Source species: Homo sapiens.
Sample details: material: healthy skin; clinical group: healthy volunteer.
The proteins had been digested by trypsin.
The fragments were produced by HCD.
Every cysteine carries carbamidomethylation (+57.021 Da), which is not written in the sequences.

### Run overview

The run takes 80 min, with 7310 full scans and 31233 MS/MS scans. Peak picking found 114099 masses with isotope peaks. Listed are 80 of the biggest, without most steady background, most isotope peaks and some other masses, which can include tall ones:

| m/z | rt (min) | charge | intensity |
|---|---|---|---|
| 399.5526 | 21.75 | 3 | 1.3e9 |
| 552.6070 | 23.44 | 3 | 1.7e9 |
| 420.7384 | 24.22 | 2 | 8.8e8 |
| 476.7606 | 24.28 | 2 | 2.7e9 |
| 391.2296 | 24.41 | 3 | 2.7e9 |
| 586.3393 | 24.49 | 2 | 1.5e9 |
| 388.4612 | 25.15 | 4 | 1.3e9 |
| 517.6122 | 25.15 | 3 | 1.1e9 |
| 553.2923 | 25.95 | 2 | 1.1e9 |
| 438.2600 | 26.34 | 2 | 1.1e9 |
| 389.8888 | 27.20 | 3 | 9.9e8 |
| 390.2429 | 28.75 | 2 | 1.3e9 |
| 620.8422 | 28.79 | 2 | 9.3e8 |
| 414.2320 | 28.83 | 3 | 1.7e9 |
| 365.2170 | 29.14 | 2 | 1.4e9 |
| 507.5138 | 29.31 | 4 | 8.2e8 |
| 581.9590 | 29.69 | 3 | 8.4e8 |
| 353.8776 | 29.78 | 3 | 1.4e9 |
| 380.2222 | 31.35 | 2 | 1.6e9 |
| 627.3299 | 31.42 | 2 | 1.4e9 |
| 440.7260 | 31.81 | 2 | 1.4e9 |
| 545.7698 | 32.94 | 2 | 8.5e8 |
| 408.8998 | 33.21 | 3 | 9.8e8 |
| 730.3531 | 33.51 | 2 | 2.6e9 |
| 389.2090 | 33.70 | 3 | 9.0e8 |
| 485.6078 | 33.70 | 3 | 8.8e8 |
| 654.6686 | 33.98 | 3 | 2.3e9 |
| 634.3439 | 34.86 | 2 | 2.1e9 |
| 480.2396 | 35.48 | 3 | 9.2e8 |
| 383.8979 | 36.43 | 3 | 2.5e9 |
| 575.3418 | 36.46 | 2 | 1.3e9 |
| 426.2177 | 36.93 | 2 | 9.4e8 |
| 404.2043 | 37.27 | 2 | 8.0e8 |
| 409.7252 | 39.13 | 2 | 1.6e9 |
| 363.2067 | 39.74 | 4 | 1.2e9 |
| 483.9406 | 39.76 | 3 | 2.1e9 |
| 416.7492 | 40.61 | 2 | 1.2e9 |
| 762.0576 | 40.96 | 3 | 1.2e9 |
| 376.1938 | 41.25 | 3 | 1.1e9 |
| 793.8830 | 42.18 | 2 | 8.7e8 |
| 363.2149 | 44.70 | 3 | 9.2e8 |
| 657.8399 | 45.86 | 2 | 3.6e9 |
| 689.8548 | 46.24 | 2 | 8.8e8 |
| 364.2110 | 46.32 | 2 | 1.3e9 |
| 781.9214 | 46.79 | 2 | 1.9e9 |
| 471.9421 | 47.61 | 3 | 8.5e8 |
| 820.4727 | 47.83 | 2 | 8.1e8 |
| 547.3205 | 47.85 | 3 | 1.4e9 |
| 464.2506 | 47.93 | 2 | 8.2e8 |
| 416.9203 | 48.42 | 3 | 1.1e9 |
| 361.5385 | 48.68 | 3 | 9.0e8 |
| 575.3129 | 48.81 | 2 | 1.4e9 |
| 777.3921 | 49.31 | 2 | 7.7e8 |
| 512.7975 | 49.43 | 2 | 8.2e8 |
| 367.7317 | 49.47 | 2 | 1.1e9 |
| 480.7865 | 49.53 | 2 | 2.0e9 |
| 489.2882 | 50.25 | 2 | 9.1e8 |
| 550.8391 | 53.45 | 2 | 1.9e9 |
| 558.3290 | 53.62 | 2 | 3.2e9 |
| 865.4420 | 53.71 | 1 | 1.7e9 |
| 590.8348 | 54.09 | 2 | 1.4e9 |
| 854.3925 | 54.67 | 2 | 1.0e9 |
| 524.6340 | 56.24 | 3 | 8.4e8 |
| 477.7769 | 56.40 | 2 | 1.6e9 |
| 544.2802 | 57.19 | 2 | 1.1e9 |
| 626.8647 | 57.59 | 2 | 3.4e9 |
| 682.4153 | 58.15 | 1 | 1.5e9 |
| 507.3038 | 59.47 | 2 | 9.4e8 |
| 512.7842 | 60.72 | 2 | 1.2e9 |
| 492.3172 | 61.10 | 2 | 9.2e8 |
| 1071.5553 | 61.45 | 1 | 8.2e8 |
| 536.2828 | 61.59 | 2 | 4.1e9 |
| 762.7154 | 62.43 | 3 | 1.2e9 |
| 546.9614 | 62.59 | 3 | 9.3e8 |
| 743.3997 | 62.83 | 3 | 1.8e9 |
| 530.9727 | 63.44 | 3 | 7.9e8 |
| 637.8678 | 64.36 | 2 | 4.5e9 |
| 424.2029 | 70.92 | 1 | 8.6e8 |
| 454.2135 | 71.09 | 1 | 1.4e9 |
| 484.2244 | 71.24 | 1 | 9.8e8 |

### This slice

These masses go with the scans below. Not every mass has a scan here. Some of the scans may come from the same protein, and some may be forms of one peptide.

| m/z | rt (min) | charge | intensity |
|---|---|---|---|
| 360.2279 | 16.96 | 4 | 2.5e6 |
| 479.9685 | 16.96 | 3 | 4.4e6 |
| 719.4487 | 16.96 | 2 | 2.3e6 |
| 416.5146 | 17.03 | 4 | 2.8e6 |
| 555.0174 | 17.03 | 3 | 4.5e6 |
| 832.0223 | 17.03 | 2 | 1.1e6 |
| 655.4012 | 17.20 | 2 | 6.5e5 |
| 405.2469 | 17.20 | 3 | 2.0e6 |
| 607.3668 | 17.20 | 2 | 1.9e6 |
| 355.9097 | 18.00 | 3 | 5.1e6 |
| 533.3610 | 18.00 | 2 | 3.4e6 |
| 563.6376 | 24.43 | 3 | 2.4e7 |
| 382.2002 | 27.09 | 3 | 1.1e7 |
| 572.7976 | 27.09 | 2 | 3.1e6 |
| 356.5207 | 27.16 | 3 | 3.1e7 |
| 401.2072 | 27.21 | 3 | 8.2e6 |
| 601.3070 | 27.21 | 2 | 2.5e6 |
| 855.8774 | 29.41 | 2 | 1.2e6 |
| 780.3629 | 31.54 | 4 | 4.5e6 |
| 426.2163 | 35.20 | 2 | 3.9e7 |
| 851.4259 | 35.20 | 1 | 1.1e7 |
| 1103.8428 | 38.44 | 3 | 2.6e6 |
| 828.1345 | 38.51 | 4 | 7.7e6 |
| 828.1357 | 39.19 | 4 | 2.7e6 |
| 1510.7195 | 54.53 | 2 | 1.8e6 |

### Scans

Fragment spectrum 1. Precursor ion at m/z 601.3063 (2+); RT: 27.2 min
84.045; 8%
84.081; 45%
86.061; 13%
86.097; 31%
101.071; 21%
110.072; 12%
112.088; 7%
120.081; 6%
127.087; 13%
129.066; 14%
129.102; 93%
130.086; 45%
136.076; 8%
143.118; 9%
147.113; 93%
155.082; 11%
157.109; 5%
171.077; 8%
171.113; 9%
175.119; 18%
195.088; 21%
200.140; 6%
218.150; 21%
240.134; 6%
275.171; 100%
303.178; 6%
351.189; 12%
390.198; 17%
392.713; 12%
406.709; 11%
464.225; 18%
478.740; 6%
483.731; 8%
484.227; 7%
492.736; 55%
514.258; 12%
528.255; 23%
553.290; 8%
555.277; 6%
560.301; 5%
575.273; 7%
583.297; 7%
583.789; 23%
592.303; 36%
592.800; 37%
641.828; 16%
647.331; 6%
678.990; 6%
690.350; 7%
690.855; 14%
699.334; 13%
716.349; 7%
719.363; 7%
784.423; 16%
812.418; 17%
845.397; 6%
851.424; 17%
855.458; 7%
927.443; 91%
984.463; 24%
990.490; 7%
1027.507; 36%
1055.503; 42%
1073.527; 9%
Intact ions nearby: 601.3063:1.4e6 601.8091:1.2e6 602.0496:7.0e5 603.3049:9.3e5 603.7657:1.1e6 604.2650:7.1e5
Explained peaks:
y1+ +K: 147.113
y2+ +A: 218.150
y3+ +G: 275.171
y4+ +D: 390.198
y6+ +GL: 560.301
y7+ +S: 647.331
y9+ +GF: 851.424
b2+ +GH: 195.088
b3+ +R: 351.189
b5+ +GF: 555.277
b7+ +SG: 699.334
b8+ +L: 812.418
b8++: 406.709
b9+ +D: 927.443
b9++: 464.225
b10+ +G: 984.463
b10++: 492.736
b11+ +A: 1055.503
b11++: 528.255
y1-H2O+: 129.102
y1-NH3+: 130.086
y2-H2O+: 200.140
b10-H2O++: 483.731
b10-NH3++: 484.227
a8+: 784.423
a11+: 1027.507
parent-H2O++: 592.303
int. GA-CO: 101.071
int. GA: 129.066
int. GL-CO: 143.118
int. GL: 171.113
K-NH3 immonium: 84.081
L/I immonium: 86.097
H immonium: 110.072
R-NH3 immonium: 112.088
F immonium: 120.081
parent-H2O++ isotope: 592.800
Candidate peptides: {"GHRGFSGLDGAK": "99%"}

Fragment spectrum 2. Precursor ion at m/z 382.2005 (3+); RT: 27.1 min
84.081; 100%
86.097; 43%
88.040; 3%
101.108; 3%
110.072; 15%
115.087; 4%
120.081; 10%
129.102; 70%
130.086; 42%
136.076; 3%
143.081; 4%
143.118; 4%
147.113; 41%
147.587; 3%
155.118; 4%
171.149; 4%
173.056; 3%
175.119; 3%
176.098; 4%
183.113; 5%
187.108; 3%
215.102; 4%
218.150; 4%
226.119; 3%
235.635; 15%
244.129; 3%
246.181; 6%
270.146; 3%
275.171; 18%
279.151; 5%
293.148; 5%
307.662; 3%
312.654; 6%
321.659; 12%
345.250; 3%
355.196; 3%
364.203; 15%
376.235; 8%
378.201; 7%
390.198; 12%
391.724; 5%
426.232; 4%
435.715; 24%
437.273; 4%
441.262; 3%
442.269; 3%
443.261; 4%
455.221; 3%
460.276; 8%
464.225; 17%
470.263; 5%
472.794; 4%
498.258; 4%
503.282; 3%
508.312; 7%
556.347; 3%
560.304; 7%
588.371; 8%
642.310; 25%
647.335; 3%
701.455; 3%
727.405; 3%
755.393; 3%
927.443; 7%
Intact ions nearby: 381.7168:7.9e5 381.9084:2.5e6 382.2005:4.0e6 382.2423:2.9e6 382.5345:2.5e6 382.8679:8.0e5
Compared with scan 1, this peptide measures about 57.02 Da lighter. Shared peaks include that scan's y1+, y2+, y3+, y4+, y6+ and y7+. Shifted by that mass, divided by the ion's charge: scan 1's b5+ to 498.258 (b4+ here), b7+ to 642.310 (b6+ here), b8+ to 755.393 (b7+ here), b8++ to 378.201 (b7++ here), b9++ to 435.715 (b8++ here).
Explained peaks:
y1+ +K: 147.113
y2+ +A: 218.150
y3+ +G: 275.171
y4+ +D: 390.198
y5+ +L: 503.282
y6+ +G: 560.304
y7+ +S: 647.335
b2++ +HR: 147.587
b3++ +G: 176.098
b4+ +F: 498.258
b5++ +S: 293.148
b6+ +G: 642.310
b6++: 321.659
b7+ +L: 755.393
b7++: 378.201
b8++ +D: 435.715
b9+ +G: 927.443
b9++: 464.225
y1-H2O+: 129.102
y1-NH3+: 130.086
b6-H2O++: 312.654
b9-H2O++: 455.221
a4+: 470.263
int. DG: 173.056
K-NH3 immonium: 84.081
L/I immonium: 86.097
D immonium: 88.040
K immonium: 101.108
H immonium: 110.072
F immonium: 120.081
Candidate peptides: {"HRGFSGLDGAK": "99%"}

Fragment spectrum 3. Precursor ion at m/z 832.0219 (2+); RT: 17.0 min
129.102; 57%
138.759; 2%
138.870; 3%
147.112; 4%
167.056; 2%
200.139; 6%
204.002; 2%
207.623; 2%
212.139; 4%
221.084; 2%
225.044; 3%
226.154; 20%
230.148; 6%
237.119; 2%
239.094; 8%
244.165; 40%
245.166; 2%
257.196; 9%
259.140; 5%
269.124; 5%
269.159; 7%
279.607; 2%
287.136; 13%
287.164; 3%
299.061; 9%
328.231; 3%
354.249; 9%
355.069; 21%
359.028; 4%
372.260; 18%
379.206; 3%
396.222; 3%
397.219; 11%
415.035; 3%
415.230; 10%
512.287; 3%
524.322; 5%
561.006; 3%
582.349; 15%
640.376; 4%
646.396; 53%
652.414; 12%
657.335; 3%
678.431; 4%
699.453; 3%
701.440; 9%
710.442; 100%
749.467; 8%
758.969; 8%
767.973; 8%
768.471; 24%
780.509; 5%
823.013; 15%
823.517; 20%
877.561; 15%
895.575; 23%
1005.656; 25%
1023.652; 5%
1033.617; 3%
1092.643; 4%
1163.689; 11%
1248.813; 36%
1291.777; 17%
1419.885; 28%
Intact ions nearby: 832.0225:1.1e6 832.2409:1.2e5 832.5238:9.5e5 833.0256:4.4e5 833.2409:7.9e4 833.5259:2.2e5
Explained peaks:
y1+ +K: 147.112
y2+ +P: 244.165
y3+ +K: 372.260
y7+: 699.453
y9+ +PV: 895.575
y10+ +K: 1023.652
y12+ +PK: 1248.813
b4+: 287.136
b5+ +K: 415.230
b6+ +P: 512.287
b7+ +K: 640.376
b8+ +K: 768.471
b12+: 1092.643
b13+ +A: 1163.689
b13++: 582.349
b14+ +K: 1291.777
b14++: 646.396
b15+ +K: 1419.885
b15++: 710.442
b16++ +P: 758.969
y1-H2O+: 129.102
y2-H2O+: 226.154
y3-H2O+: 354.249
b4-H2O+: 269.124
b5-H2O+: 397.219
b15-H2O++: 701.440
a4+: 259.140
parent-H2O++: 823.013
parent-NH3++: 823.517
int. AK: 200.139
int. TK-H2O: 212.139
int. TK: 230.148
int. KK: 257.196
int. AKK: 328.231
int. PVGAA: 396.222
int. PVGAAK: 524.322
y2+ isotope: 245.166
Candidate peptides: {"AGGTKPKKPVGAAKKPK": "99%"}

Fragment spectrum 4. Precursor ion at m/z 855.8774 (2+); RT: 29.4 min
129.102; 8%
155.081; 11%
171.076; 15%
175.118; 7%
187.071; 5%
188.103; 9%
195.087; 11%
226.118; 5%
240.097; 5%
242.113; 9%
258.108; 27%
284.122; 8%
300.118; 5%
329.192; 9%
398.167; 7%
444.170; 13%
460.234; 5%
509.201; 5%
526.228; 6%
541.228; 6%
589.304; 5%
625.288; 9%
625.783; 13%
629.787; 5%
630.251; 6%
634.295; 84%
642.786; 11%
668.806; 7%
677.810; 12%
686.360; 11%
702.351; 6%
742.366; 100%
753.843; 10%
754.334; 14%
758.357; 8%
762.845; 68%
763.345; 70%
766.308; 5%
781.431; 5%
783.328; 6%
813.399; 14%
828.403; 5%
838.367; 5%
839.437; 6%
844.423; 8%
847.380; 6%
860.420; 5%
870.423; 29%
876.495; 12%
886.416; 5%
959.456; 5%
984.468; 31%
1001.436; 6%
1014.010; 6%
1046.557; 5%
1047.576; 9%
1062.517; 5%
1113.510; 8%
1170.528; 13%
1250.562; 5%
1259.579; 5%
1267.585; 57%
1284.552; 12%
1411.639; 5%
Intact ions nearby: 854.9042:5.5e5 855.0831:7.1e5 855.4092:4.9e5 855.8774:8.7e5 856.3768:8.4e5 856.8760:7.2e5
Explained peaks:
y1+ +R: 175.118
y3+ +GP: 329.192
y4+ +M: 460.234
y7+ +PGQ: 742.366
y8+ +A: 813.399
y9+ +G: 870.423
y10+ +N: 984.468
y11+ +E: 1113.510
y12+ +G: 1170.528
y13+ +P: 1267.585
y13++: 634.295
y14++ +S: 677.810
y15+ +G: 1411.639
y16++ +P[Oxidation]: 762.845
b2+ +GE: 187.071
b3+ +P[Oxidation]: 300.118
b5+ +GS: 444.170
b6+ +P: 541.228
y13-NH3+: 1250.562
y13-H2O++: 625.288
y13-NH3++: 625.783
y14-H2O++: 668.806
y16-H2O++: 753.843
y16-NH3++: 754.334
int. PG: 155.081
int. P[Oxidation]G: 171.076
int. GAP: 226.118
int. P[Oxidation]GS-H2O: 240.097
int. GSP: 242.113
int. P[Oxidation]GS: 258.108
int. PGE: 284.122
int. PGEN: 398.167
int. PGENGA: 526.228
y16++ isotope: 763.345
Candidate peptides: {"GEP[Oxidation]GSPGENGAPGQMGPR": "90%"}

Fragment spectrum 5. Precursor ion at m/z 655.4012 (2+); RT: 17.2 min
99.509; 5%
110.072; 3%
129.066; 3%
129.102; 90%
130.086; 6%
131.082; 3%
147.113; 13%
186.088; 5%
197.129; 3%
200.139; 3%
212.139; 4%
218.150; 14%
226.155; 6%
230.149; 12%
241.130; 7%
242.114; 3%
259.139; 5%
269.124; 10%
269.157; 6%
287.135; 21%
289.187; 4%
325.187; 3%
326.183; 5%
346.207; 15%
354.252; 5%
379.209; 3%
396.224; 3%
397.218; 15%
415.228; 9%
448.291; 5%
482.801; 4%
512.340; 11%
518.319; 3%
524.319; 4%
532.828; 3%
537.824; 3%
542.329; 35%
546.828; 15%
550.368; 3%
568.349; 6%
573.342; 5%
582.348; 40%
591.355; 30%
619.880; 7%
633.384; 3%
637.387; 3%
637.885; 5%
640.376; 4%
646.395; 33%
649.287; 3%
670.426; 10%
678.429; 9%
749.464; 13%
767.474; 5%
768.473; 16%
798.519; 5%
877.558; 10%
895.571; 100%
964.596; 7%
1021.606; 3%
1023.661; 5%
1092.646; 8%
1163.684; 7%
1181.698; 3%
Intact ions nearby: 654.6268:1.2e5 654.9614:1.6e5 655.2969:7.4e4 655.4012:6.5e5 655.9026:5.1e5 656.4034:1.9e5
Against scan 3, this peptide measures about 353.24 Da lighter. Shared peaks include scan 3's b4+, b5+, b7+, b8+, b12+, b13+, b13++ and y1+. Moved by the same mass: scan 3's y7+ to 346.207 (y4+ here), y9+ to 542.329 (y6+ here), y10+ to 670.426 (y7+ here), y12+ to 895.571 (y9+ here).
Explained peaks:
y1+ +K: 147.113
y2+ +A: 218.150
y3+ +A: 289.187
y4+ +G: 346.207
y6+ +PV: 542.329
y7+ +K: 670.426
y8+ +K: 798.519
y9+ +P: 895.571
y9++: 448.291
y10+ +K: 1023.661
y10++: 512.340
y13++ +GGT: 619.880
b2+ +AG: 129.066
b3+ +G: 186.088
b4+ +T: 287.135
b5+ +K: 415.228
b7+ +PK: 640.376
b8+ +K: 768.473
b10+ +PV: 964.596
b10++: 482.801
b11+ +G: 1021.606
b12+ +A: 1092.646
b12++: 546.828
b13+ +A: 1163.684
b13++: 582.348
y1-H2O+: 129.102
y1-NH3+: 130.086
y2-H2O+: 200.139
b4-H2O+: 269.124
b5-H2O+: 397.218
b12-H2O++: 537.824
b13-H2O++: 573.342
a4+: 259.139
parent-H2O++: 646.395
int. PV: 197.129
int. TK-H2O: 212.139
int. KP: 226.155
int. TK: 230.149
int. PVGA: 325.187
int. KPK: 354.252
int. PVGAA: 396.224
int. PKKPV: 550.368
Candidate peptides: {"AGGTKPKKPVGAAK": "99%"}

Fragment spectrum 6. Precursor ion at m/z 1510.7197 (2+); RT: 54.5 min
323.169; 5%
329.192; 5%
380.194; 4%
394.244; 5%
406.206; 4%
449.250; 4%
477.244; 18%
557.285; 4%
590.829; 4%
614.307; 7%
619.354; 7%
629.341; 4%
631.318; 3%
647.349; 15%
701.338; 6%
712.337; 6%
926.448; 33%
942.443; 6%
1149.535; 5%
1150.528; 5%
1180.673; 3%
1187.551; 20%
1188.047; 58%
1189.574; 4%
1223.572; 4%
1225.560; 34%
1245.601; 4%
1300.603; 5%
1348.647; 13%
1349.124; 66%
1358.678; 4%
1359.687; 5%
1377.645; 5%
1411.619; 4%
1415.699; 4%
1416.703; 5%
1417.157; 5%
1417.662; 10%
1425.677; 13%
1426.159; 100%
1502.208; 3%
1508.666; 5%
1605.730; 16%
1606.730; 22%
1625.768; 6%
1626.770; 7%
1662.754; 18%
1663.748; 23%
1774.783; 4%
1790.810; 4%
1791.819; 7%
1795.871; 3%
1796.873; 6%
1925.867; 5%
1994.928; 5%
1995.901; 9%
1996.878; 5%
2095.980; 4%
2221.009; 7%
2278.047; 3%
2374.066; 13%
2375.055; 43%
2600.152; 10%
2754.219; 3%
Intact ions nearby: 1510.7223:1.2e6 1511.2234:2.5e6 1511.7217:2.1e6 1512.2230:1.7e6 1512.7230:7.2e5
Explained peaks:
y3+ +GPR: 329.192
y5+ +PM: 557.285
y6+ +G: 614.307
y7+ +S: 701.338
y10+ +PGA: 926.448
y13+ +P[Oxidation]GE: 1225.560
y15+ +GE: 1411.619
y16+ +P: 1508.666
y17+ +P: 1605.730
y18+ +G: 1662.754
y19+ +Q: 1790.810
y25+: 2374.066
y25++: 1187.551
y31++: 1425.677
b8+: 647.349
b15+: 1358.678
b16+ +G: 1415.699
b20+: 1795.871
y31-NH3++: 1417.157
b8-H2O+: 629.341
a8+: 619.354
parent-NH3++: 1502.208
int. PPGA: 323.169
int. PGPQ: 380.194
int. PGPPG: 406.206
int. PGPPGA: 477.244
b15+ isotope: 1359.687
b16+ isotope: 1416.703
y31-NH3++ isotope: 1417.662
y17+ isotope: 1606.730
y18+ isotope: 1663.748
y19+ isotope: 1791.819
b20+ isotope: 1796.873
Candidate peptides: {"GLPGPPGAPGPQGFQGPPGEP[Oxidation]GEPGASGPMGPR": "75%", "GLPGPPGAPGPQGFQGPPGEPGEP[Oxidation]GASGPMGPR": "15%"}

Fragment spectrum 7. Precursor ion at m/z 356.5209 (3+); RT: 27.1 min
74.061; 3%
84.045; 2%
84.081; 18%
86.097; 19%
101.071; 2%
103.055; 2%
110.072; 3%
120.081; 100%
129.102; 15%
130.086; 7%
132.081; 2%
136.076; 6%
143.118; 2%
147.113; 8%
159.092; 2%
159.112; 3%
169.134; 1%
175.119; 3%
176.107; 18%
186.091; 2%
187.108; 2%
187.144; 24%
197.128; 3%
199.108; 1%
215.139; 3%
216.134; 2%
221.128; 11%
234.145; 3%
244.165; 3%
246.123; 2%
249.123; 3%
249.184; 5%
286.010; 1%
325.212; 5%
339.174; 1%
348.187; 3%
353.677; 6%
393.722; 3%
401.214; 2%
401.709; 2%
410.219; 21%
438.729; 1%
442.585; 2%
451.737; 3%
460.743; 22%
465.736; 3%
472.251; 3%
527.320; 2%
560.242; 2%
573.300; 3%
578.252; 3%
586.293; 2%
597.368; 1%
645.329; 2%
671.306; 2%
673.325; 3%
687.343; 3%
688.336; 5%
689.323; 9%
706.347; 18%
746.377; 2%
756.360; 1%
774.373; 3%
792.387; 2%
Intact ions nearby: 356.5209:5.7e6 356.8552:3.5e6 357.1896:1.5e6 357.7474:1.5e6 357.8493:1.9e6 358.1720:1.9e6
Explained peaks:
y1+ +K: 147.113
y1++: 74.061
y2+ +S: 234.145
y3+ +N: 348.187
y6+ +SRD: 706.347
y6++: 353.677
y7++ +I: 410.219
y8++ +T: 460.743
b2+ +FT: 249.123
y1-H2O+: 129.102
y1-NH3+: 130.086
y2-H2O+: 216.134
y6-H2O+: 688.336
y6-NH3+: 689.323
y7-H2O++: 401.214
y7-NH3++: 401.709
y8-H2O++: 451.737
a2+: 221.128
int. TI-CO: 187.144
int. TI-H2O: 197.128
int. TI: 215.139
int. ISRD: 472.251
K-NH3 immonium: 84.081
L/I immonium: 86.097
F immonium: 120.081
Candidate peptides: {"FTISRDNSK": "70%", "FTISRNDSK": "25%"}

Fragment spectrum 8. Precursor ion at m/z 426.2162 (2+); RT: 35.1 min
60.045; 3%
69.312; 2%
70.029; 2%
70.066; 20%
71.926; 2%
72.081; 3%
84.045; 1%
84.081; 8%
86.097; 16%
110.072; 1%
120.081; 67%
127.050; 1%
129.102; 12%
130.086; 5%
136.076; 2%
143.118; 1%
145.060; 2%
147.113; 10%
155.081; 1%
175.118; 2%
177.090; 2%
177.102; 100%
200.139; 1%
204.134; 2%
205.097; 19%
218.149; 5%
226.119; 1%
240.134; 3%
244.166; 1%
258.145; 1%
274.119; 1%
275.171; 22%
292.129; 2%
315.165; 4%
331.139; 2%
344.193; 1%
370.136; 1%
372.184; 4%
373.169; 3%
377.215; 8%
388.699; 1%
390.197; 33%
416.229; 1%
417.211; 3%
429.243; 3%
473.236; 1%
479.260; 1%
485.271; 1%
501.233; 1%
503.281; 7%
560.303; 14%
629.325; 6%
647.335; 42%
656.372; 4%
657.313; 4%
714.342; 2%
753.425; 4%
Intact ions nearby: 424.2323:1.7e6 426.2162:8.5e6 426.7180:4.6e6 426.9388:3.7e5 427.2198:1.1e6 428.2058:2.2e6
Relative to scan 2, this peptide measures about 293.16 Da lighter. Recurring here: that scan's y1+, y2+, y3+, y4+, y5+, y6+ and y7+. Shifted by that mass: that scan's b4+ to 205.097 (b2+ here).
Explained peaks:
y1+ +K: 147.113
y2+ +A: 218.149
y3+ +G: 275.171
y4+ +D: 390.197
y5+ +L: 503.281
y6+ +G: 560.303
y7+ +S: 647.335
b2+ +GF: 205.097
b3+ +S: 292.129
y1-H2O+: 129.102
y1-NH3+: 130.086
y2-H2O+: 200.139
y3-NH3+: 258.145
y4-H2O+: 372.184
y4-NH3+: 373.169
y5-H2O+: 485.271
y7-H2O+: 629.325
y7-H2O++: 315.165
y8-H2O++: 388.699
b3-H2O+: 274.119
b4-H2O+: 331.139
a2+: 177.102
parent-H2O++: 417.211
int. SG-H2O: 127.050
int. SG: 145.060
S immonium: 60.045
K-NH3 immonium: 84.081
L/I immonium: 86.097
F immonium: 120.081
Candidate peptides: {"GFSGLDGAK": "99%"}

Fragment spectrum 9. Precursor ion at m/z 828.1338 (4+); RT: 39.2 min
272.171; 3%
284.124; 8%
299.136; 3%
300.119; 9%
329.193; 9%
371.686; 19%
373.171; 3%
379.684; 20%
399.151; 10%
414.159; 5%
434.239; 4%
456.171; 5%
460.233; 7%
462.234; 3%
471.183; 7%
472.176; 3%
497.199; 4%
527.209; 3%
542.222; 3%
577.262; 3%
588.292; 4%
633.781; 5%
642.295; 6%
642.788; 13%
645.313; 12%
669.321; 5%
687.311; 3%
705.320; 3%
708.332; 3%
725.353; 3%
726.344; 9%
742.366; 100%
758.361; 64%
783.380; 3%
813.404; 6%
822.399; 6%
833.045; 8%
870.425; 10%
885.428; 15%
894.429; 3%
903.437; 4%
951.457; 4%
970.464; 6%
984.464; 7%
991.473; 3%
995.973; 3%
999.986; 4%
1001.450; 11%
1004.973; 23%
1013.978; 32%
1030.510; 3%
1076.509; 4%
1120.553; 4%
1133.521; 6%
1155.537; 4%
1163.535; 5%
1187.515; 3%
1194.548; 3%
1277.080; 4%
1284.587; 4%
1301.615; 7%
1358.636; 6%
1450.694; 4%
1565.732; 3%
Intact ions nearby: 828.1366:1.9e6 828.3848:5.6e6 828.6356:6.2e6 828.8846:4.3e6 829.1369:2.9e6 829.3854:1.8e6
Compared with scan 4, this peptide measures about 1598.77 Da heavier. The peaks in common include that scan's y3+, y4+, y7+, y8+, y9+ and y10+.
Explained peaks:
y2+ +PR: 272.171
y3+ +G: 329.193
y4+ +M: 460.233
y5+ +Q: 588.292
y6+ +G: 645.313
y7+ +P: 742.366
y7++: 371.686
y8+ +A: 813.404
y9+ +G: 870.425
y10+ +N: 984.464
y13++ +P[Oxidation]GE: 642.295
y23+++: 726.344
b5+: 462.234
b6+ +D: 577.262
b8+ +GA: 705.320
b12+: 1076.509
b13+ +G: 1133.521
b15+ +PA: 1301.615
b16+ +G: 1358.636
b20++: 885.428
b22++ +P[Oxidation]G: 970.464
b23++ +S: 1013.978
b26++ +P[Oxidation]GE: 1163.535
b28+++ +NG: 833.045
b29++ +A: 1284.587
y13-NH3++: 633.781
b8-H2O+: 687.311
a5+: 434.239
int. GEP[Oxidation]: 300.119
int. SGLD: 373.171
int. P[Oxidation]GEN: 414.159
int. P[Oxidation]GENG: 471.183
int. P[Oxidation]GENGA: 542.222
Candidate peptides: {"GFSGLDGAKGDAGPAGPKGEP[Oxidation]GSP[Oxidation]GENGAPGQMGPR": "70%"}

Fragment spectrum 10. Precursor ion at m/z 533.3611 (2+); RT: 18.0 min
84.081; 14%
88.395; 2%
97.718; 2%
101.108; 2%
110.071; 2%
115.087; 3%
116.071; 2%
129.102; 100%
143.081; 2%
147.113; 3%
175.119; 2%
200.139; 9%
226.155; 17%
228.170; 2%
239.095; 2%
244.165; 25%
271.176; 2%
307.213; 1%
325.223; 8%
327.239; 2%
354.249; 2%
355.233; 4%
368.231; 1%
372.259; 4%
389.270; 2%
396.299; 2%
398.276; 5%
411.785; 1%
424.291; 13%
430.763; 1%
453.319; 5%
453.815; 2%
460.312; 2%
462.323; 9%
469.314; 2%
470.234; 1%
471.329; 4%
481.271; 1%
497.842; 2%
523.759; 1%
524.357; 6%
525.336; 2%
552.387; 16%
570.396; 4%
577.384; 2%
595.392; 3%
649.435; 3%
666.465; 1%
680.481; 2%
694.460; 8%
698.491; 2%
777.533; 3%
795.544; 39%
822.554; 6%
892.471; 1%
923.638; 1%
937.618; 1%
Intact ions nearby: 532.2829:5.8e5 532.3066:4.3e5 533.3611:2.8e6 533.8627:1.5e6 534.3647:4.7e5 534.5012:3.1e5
Explained peaks:
y1+ +K: 147.113
y2+ +P: 244.165
y3+ +K: 372.259
y4+ +V: 471.329
y5+ +V: 570.396
y6+ +K: 698.491
y7+ +P: 795.544
y7++: 398.276
y8+ +K: 923.638
y8++: 462.323
y9++ +A: 497.842
b2+ +AA: 143.081
b3+ +K: 271.176
b4+ +P: 368.231
b6+ +KV: 595.392
b7+ +V: 694.460
b8+ +K: 822.554
b8++: 411.785
b9++ +P: 460.312
y1-H2O+: 129.102
y2-H2O+: 226.155
y3-H2O+: 354.249
y3-NH3+: 355.233
y4-H2O+: 453.319
y8-NH3++: 453.815
b6-H2O+: 577.384
a2+: 115.087
a7+: 666.465
parent-H2O++: 524.357
int. PKV: 325.223
int. KVV: 327.239
int. PKVV: 424.291
int. PKVVK: 552.387
int. PKVVKP: 649.435
K-NH3 immonium: 84.081
K immonium: 101.108
Candidate peptides: {"AAKPKVVKPK": "99%"}

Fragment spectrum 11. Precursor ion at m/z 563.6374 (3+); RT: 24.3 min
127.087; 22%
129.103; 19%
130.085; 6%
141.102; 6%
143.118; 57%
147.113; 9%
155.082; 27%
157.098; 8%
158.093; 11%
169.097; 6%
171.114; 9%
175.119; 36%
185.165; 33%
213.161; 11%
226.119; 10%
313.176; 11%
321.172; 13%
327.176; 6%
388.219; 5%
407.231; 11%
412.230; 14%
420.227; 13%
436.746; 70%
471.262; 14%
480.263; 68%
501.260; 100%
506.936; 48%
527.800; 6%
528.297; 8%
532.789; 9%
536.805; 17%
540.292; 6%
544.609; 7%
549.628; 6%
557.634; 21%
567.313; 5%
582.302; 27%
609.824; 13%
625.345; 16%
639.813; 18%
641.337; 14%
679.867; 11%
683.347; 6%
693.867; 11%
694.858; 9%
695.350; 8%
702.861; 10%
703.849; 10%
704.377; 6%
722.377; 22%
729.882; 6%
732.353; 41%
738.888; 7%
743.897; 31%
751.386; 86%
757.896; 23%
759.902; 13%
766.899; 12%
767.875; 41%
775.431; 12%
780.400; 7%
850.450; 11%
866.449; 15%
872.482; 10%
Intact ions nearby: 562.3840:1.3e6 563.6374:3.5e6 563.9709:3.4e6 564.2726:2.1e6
Explained peaks:
y1+ +R: 175.119
y5+: 471.262
y6+ +G: 528.297
y7+ +P: 625.345
y7++: 313.176
y10+ +P[Oxidation]GA: 866.449
y12++ +GR: 540.292
y16++: 759.902
y16+++: 506.936
b2+ +GL: 171.114
b8++: 412.230
b11++ +P[Oxidation]GA: 532.789
b13++ +PG: 609.824
b15++ +PA: 693.867
b16++ +G: 722.377
b17++ +A: 757.896
y1-NH3+: 158.093
y15-NH3++: 702.861
y16-NH3++: 751.386
a2+: 143.118
parent-H2O+++: 557.634
int. GAP: 226.119
int. GRP[Oxidation]: 327.176
Candidate peptides: {"GLPGERGRP[Oxidation]GAPGPAGAR": "50%", "GLPGERGRPGAP[Oxidation]GPAGAR": "15%", "GLP[Oxidation]GERGRPGAPGPAGAR": "5%"}

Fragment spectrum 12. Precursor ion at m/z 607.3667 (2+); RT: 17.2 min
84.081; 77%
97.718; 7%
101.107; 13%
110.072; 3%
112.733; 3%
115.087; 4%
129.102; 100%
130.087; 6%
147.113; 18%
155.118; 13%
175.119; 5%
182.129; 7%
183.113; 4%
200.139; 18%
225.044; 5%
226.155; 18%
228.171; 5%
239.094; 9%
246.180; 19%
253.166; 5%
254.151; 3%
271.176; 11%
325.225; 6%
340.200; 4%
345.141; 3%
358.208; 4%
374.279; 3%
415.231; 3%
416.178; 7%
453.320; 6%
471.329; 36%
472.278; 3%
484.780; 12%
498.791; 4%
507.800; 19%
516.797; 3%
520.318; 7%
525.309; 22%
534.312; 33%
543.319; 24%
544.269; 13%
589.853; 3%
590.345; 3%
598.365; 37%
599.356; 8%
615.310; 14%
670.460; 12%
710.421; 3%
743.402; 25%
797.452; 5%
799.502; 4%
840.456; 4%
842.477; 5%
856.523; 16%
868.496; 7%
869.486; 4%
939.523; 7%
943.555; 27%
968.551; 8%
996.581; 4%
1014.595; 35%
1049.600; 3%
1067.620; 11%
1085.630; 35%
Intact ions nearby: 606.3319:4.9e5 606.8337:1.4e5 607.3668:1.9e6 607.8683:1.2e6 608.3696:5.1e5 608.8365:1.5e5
Explained peaks:
y1+ +K: 147.113
y2+ +V: 246.180
y3+ +K: 374.279
y4+ +P: 471.329
y6+ +AK: 670.460
y7+ +E: 799.502
y8+ +G: 856.523
y9+ +S: 943.555
y9++: 472.278
y10+ +A: 1014.595
y10++: 507.800
y11+ +A: 1085.630
y11++: 543.319
b2+ +KA: 200.139
b3+ +A: 271.176
b4+ +S: 358.208
b5+ +G: 415.231
b6+ +E: 544.269
b7+ +A: 615.310
b8+ +K: 743.402
b9+ +P: 840.456
b10+ +K: 968.551
b10++: 484.780
b11+ +V: 1067.620
b11++: 534.312
y1-H2O+: 129.102
y1-NH3+: 130.087
y2-H2O+: 228.171
y4-H2O+: 453.320
y10-H2O+: 996.581
y10-H2O++: 498.791
b2-H2O+: 182.129
b2-NH3+: 183.113
b3-H2O+: 253.166
b3-NH3+: 254.151
b4-H2O+: 340.200
b11-H2O+: 1049.600
b11-H2O++: 525.309
a1+: 101.107
parent-H2O++: 598.365
int. KP: 226.155
int. PKV: 325.225
int. ASGE: 345.141
K-NH3 immonium: 84.081
Candidate peptides: {"KAASGEAKPKVK": "99%"}

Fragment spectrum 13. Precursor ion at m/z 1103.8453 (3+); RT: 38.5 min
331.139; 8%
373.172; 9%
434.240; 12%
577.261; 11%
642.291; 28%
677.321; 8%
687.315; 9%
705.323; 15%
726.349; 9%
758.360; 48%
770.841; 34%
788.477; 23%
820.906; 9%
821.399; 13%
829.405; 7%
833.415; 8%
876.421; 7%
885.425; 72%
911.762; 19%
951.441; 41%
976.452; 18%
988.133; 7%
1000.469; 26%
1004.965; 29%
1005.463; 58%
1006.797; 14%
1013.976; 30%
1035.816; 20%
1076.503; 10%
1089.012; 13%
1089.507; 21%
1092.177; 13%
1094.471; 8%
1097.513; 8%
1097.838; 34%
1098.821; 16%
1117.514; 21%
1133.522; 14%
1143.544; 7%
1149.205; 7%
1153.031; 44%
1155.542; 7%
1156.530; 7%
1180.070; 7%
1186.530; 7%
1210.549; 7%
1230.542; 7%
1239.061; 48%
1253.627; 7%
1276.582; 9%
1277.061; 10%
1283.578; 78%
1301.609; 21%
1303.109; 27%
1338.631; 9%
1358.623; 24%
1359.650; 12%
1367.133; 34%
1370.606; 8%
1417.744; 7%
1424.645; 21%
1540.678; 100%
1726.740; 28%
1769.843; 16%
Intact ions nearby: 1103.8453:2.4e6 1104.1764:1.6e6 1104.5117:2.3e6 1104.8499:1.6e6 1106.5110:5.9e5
Explained peaks:
y7+: 758.360
y8+ +A: 829.405
y10+ +NG: 1000.469
y12+ +GE: 1186.530
y13+ +P: 1283.578
y13++: 642.291
y14+ +S: 1370.606
y16+ +P[Oxidation]G: 1540.678
y16++: 770.841
y18+ +GE: 1726.740
y20++ +PK: 976.452
y21++ +G: 1004.965
y23++ +PA: 1089.012
y24++ +G: 1117.514
y25++ +A: 1153.031
y26++ +D: 1210.549
y27++ +G: 1239.061
y28++ +K: 1303.109
y29++ +A: 1338.631
y30++ +G: 1367.133
y31++ +D: 1424.645
y33+++ +GL: 1006.797
y34+++ +S: 1035.816
b6+: 577.261
b8+ +GA: 705.323
b9+ +K: 833.415
b11+ +GD: 1005.463
b12+ +A: 1076.503
b13+ +G: 1133.522
b15+ +PA: 1301.609
b16+ +G: 1358.623
b19++ +PKG: 820.906
b20+ +E: 1769.843
b20++: 885.425
b23++ +P[Oxidation]GS: 1013.976
b26++ +PGE: 1155.542
b29++ +NGA: 1276.582
y27-NH3++: 1230.542
b4-H2O+: 331.139
b8-H2O+: 687.315
b20-H2O++: 876.421
a8+: 677.321
parent-H2O+++: 1097.838
int. SGLD: 373.172
y23++ isotope: 1089.507
Candidate peptides: {"GFSGLDGAKGDAGPAGPKGEP[Oxidation]GSPGENGAP[Oxidation]GQMGPR": "60%", "GFSGLDGAKGDAGPAGPKGEP[Oxidation]GSPGENGAPGQM[Oxidation]GPR": "5%"}

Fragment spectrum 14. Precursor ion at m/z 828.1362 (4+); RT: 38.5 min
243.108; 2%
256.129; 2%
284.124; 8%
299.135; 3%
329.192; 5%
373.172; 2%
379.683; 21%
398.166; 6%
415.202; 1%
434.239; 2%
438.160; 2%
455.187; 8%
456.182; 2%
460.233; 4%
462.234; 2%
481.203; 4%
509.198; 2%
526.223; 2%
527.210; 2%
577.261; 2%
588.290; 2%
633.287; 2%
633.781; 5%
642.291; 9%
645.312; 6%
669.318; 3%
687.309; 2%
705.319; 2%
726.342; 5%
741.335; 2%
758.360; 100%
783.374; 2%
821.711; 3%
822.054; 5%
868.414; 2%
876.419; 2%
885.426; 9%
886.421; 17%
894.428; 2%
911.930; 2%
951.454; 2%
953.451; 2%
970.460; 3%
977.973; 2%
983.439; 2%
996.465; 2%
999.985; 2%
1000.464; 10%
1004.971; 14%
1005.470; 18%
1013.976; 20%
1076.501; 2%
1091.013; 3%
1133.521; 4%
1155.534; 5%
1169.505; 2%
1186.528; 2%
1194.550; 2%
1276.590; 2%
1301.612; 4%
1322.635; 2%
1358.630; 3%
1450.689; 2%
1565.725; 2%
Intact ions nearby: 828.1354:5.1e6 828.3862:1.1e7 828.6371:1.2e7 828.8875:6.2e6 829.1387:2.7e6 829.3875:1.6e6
Explained peaks:
y3+ +GPR: 329.192
y4+ +M: 460.233
y5+ +Q: 588.290
y6+ +G: 645.312
y7+ +P[Oxidation]: 758.360
y7++: 379.683
y8++ +A: 415.202
y9+ +G: 886.421
y10+ +N: 1000.464
y12+ +GE: 1186.528
y13++ +P: 642.291
y23+++: 726.342
b5+: 462.234
b6+ +D: 577.261
b8+ +GA: 705.319
b11+ +KGD: 1005.470
b12+ +A: 1076.501
b13+ +G: 1133.521
b15+ +PA: 1301.612
b16+ +G: 1358.630
b20++: 885.426
b22++ +P[Oxidation]G: 970.460
b23++ +S: 1013.976
b25++ +PG: 1091.013
b26++ +E: 1155.534
b29++ +NGA: 1276.590
y7-NH3+: 741.335
y10-NH3+: 983.439
y12-NH3+: 1169.505
y13-H2O++: 633.287
y13-NH3++: 633.781
b8-H2O+: 687.309
b20-H2O++: 876.419
a5+: 434.239
int. NGA: 243.108
int. PGE: 284.124
int. P[Oxidation]GQ: 299.135
int. SGLD: 373.172
int. PGEN: 398.166
int. PGENG: 455.187
int. PGENGA: 526.223
Candidate peptides: {"GFSGLDGAKGDAGPAGPKGEP[Oxidation]GSPGENGAP[Oxidation]GQMGPR": "70%"}

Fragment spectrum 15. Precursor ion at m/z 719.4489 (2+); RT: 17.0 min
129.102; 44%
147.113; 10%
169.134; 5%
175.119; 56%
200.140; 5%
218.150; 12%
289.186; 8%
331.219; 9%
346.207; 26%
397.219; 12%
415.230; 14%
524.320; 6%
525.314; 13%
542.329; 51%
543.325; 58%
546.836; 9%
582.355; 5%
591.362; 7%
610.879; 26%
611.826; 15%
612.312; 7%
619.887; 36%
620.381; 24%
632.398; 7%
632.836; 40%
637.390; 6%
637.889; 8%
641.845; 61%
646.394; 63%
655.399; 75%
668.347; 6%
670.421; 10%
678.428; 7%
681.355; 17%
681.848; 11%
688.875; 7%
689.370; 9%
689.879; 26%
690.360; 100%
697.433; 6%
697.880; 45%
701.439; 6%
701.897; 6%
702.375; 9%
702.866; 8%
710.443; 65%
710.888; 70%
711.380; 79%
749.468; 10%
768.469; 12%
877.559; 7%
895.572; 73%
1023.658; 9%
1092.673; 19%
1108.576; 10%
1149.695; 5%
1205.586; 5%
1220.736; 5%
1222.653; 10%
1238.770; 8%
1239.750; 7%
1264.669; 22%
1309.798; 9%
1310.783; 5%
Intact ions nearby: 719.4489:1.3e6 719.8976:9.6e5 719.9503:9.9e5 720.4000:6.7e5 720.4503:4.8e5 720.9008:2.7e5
Against scan 5, this peptide measures about 128.10 Da heavier. Shared peaks include that scan's y2+, y3+, y4+, y6+, y7+, y9+, y10+ and y13++. Moved by the same mass: scan 5's b4+ to 415.230 (b5+ here), b5+ to 543.325 (b6+ here), b7+ to 768.469 (b8+ here), b10+ to 1092.673 (b11+ here), b11+ to 1149.695 (b12+ here).
Explained peaks:
y1+ +K: 147.113
y2+ +A: 218.150
y3+ +A: 289.186
y4+ +G: 346.207
y6+ +PV: 542.329
y7+ +K: 670.421
y9+ +PK: 895.572
y10+ +K: 1023.658
y12++ +GT: 591.362
y13+ +G: 1238.770
y13++: 619.887
y14+ +A: 1309.798
y14++: 655.399
b2+ +KA: 200.140
b5+ +GGT: 415.230
b6+ +K: 543.325
b8+ +PK: 768.469
b11+ +KPV: 1092.673
b12+ +G: 1149.695
b13+ +A: 1220.736
b13++: 610.879
b14++ +A: 646.394
y1-H2O+: 129.102
b5-H2O+: 397.219
b6-H2O+: 525.314
b14-H2O++: 637.390
b14-NH3++: 637.889
parent-H2O++: 710.443
Candidate peptides: {"KAGGTKPKKPVGAAK": "99%"}

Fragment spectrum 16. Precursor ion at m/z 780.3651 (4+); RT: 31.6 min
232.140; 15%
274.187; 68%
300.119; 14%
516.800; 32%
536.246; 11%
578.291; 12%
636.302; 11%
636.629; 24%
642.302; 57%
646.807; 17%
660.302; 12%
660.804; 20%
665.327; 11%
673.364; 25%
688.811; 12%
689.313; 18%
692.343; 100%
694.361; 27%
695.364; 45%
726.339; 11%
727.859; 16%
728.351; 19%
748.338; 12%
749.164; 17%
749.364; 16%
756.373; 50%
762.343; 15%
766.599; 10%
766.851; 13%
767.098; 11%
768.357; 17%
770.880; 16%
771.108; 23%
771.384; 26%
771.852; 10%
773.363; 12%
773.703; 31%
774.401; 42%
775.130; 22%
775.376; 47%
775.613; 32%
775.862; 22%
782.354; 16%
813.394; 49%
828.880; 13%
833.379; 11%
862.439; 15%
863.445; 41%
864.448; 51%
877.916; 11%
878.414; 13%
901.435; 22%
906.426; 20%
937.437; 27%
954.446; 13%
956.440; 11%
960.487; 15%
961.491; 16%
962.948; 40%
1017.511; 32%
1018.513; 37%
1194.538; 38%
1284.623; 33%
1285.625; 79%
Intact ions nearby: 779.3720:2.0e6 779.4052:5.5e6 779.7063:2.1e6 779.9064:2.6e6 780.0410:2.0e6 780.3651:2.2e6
Explained peaks:
y13++: 692.343
y14++ +A: 727.859
y15++ +G: 756.373
y16++ +N: 813.394
y17++ +E: 877.916
y18++ +G: 906.426
y19++ +P[Oxidation]: 962.948
y19+++: 642.302
b11+: 937.437
b14+ +P[Oxidation]GS: 1194.538
parent-H2O++++: 775.862
int. GEP[Oxidation]: 300.119
y17++ isotope: 878.414
Candidate peptides: {"GDAGPAGPKGEP[Oxidation]GSP[Oxidation]GENGAP[Oxidation]GQMGPRGLP[Oxidation]GER": "25%"}

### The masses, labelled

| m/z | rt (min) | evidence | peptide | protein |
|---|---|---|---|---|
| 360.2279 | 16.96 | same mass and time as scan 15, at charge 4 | KAGGTKPKKPVGAAK | H1-2 |
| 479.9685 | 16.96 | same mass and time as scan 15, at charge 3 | KAGGTKPKKPVGAAK | H1-2 |
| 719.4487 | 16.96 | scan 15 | KAGGTKPKKPVGAAK | H1-2 |
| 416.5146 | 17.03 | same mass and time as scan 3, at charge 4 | AGGTKPKKPVGAAKKPK | H1-2 |
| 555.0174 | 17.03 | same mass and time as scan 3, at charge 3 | AGGTKPKKPVGAAKKPK | H1-2 |
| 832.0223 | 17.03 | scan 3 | AGGTKPKKPVGAAKKPK | H1-2 |
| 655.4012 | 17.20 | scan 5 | AGGTKPKKPVGAAK | H1-2 |
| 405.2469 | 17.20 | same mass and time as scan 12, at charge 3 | KAASGEAKPKVK | H1-2 |
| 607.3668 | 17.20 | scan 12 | KAASGEAKPKVK | H1-2 |
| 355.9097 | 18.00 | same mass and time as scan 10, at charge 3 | AAKPKVVKPK | H1-2 |
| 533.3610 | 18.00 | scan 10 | AAKPKVVKPK | H1-2 |
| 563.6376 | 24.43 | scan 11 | GLPGERGRP[Oxidation]GAPGPAGAR (only a guess) | COL1A1, if the peptide is right |
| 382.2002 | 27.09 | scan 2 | HRGFSGLDGAK | COL1A1 |
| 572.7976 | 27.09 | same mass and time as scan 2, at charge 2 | HRGFSGLDGAK | COL1A1 |
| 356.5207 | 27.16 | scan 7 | FTISRDNSK (uncertain) | IGHV3-30-5 (or a close relative), if the peptide is right |
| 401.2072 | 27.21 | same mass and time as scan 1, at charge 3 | GHRGFSGLDGAK | COL1A1 |
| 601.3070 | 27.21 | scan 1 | GHRGFSGLDGAK | COL1A1 |
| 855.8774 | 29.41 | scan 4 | GEP[Oxidation]GSPGENGAPGQMGPR | COL1A1 |
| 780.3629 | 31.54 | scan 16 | GDAGPAGPKGEP[Oxidation]GSP[Oxidation]GENGAP[Oxidation]GQMGPRGLP[Oxidation]GER (only a guess) | COL1A1, if the peptide is right |
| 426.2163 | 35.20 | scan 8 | GFSGLDGAK | COL1A1 |
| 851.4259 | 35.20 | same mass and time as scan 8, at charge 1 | GFSGLDGAK | COL1A1 |
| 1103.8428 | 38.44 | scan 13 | GFSGLDGAKGDAGPAGPKGEP[Oxidation]GSPGENGAP[Oxidation]GQMGPR (uncertain) | COL1A1, if the peptide is right |
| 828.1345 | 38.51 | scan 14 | GFSGLDGAKGDAGPAGPKGEP[Oxidation]GSPGENGAP[Oxidation]GQMGPR (uncertain) | COL1A1, if the peptide is right |
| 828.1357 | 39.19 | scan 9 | GFSGLDGAKGDAGPAGPKGEP[Oxidation]GSP[Oxidation]GENGAPGQMGPR (uncertain) | COL1A1, if the peptide is right |
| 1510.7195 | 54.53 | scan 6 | GLPGPPGAPGPQGFQGPPGEP[Oxidation]GEPGASGPMGPR (site uncertain) | COL1A1 |

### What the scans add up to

- Scans 1, 2, 4, 6 and 8: 5 peptides of Collagen alpha-1(I) chain (COL1A1, P02452). These scans cover residues 188-220, 266-277 and 287-304 of its 1464 residues. Scans 9, 11, 13, 14 and 16 may belong here too.
- Scans 3, 5, 10, 12 and 15: 5 peptides of Histone H1.2 (H1-2, P16403). These scans cover residues 110-139 and 197-206 of its 213 residues.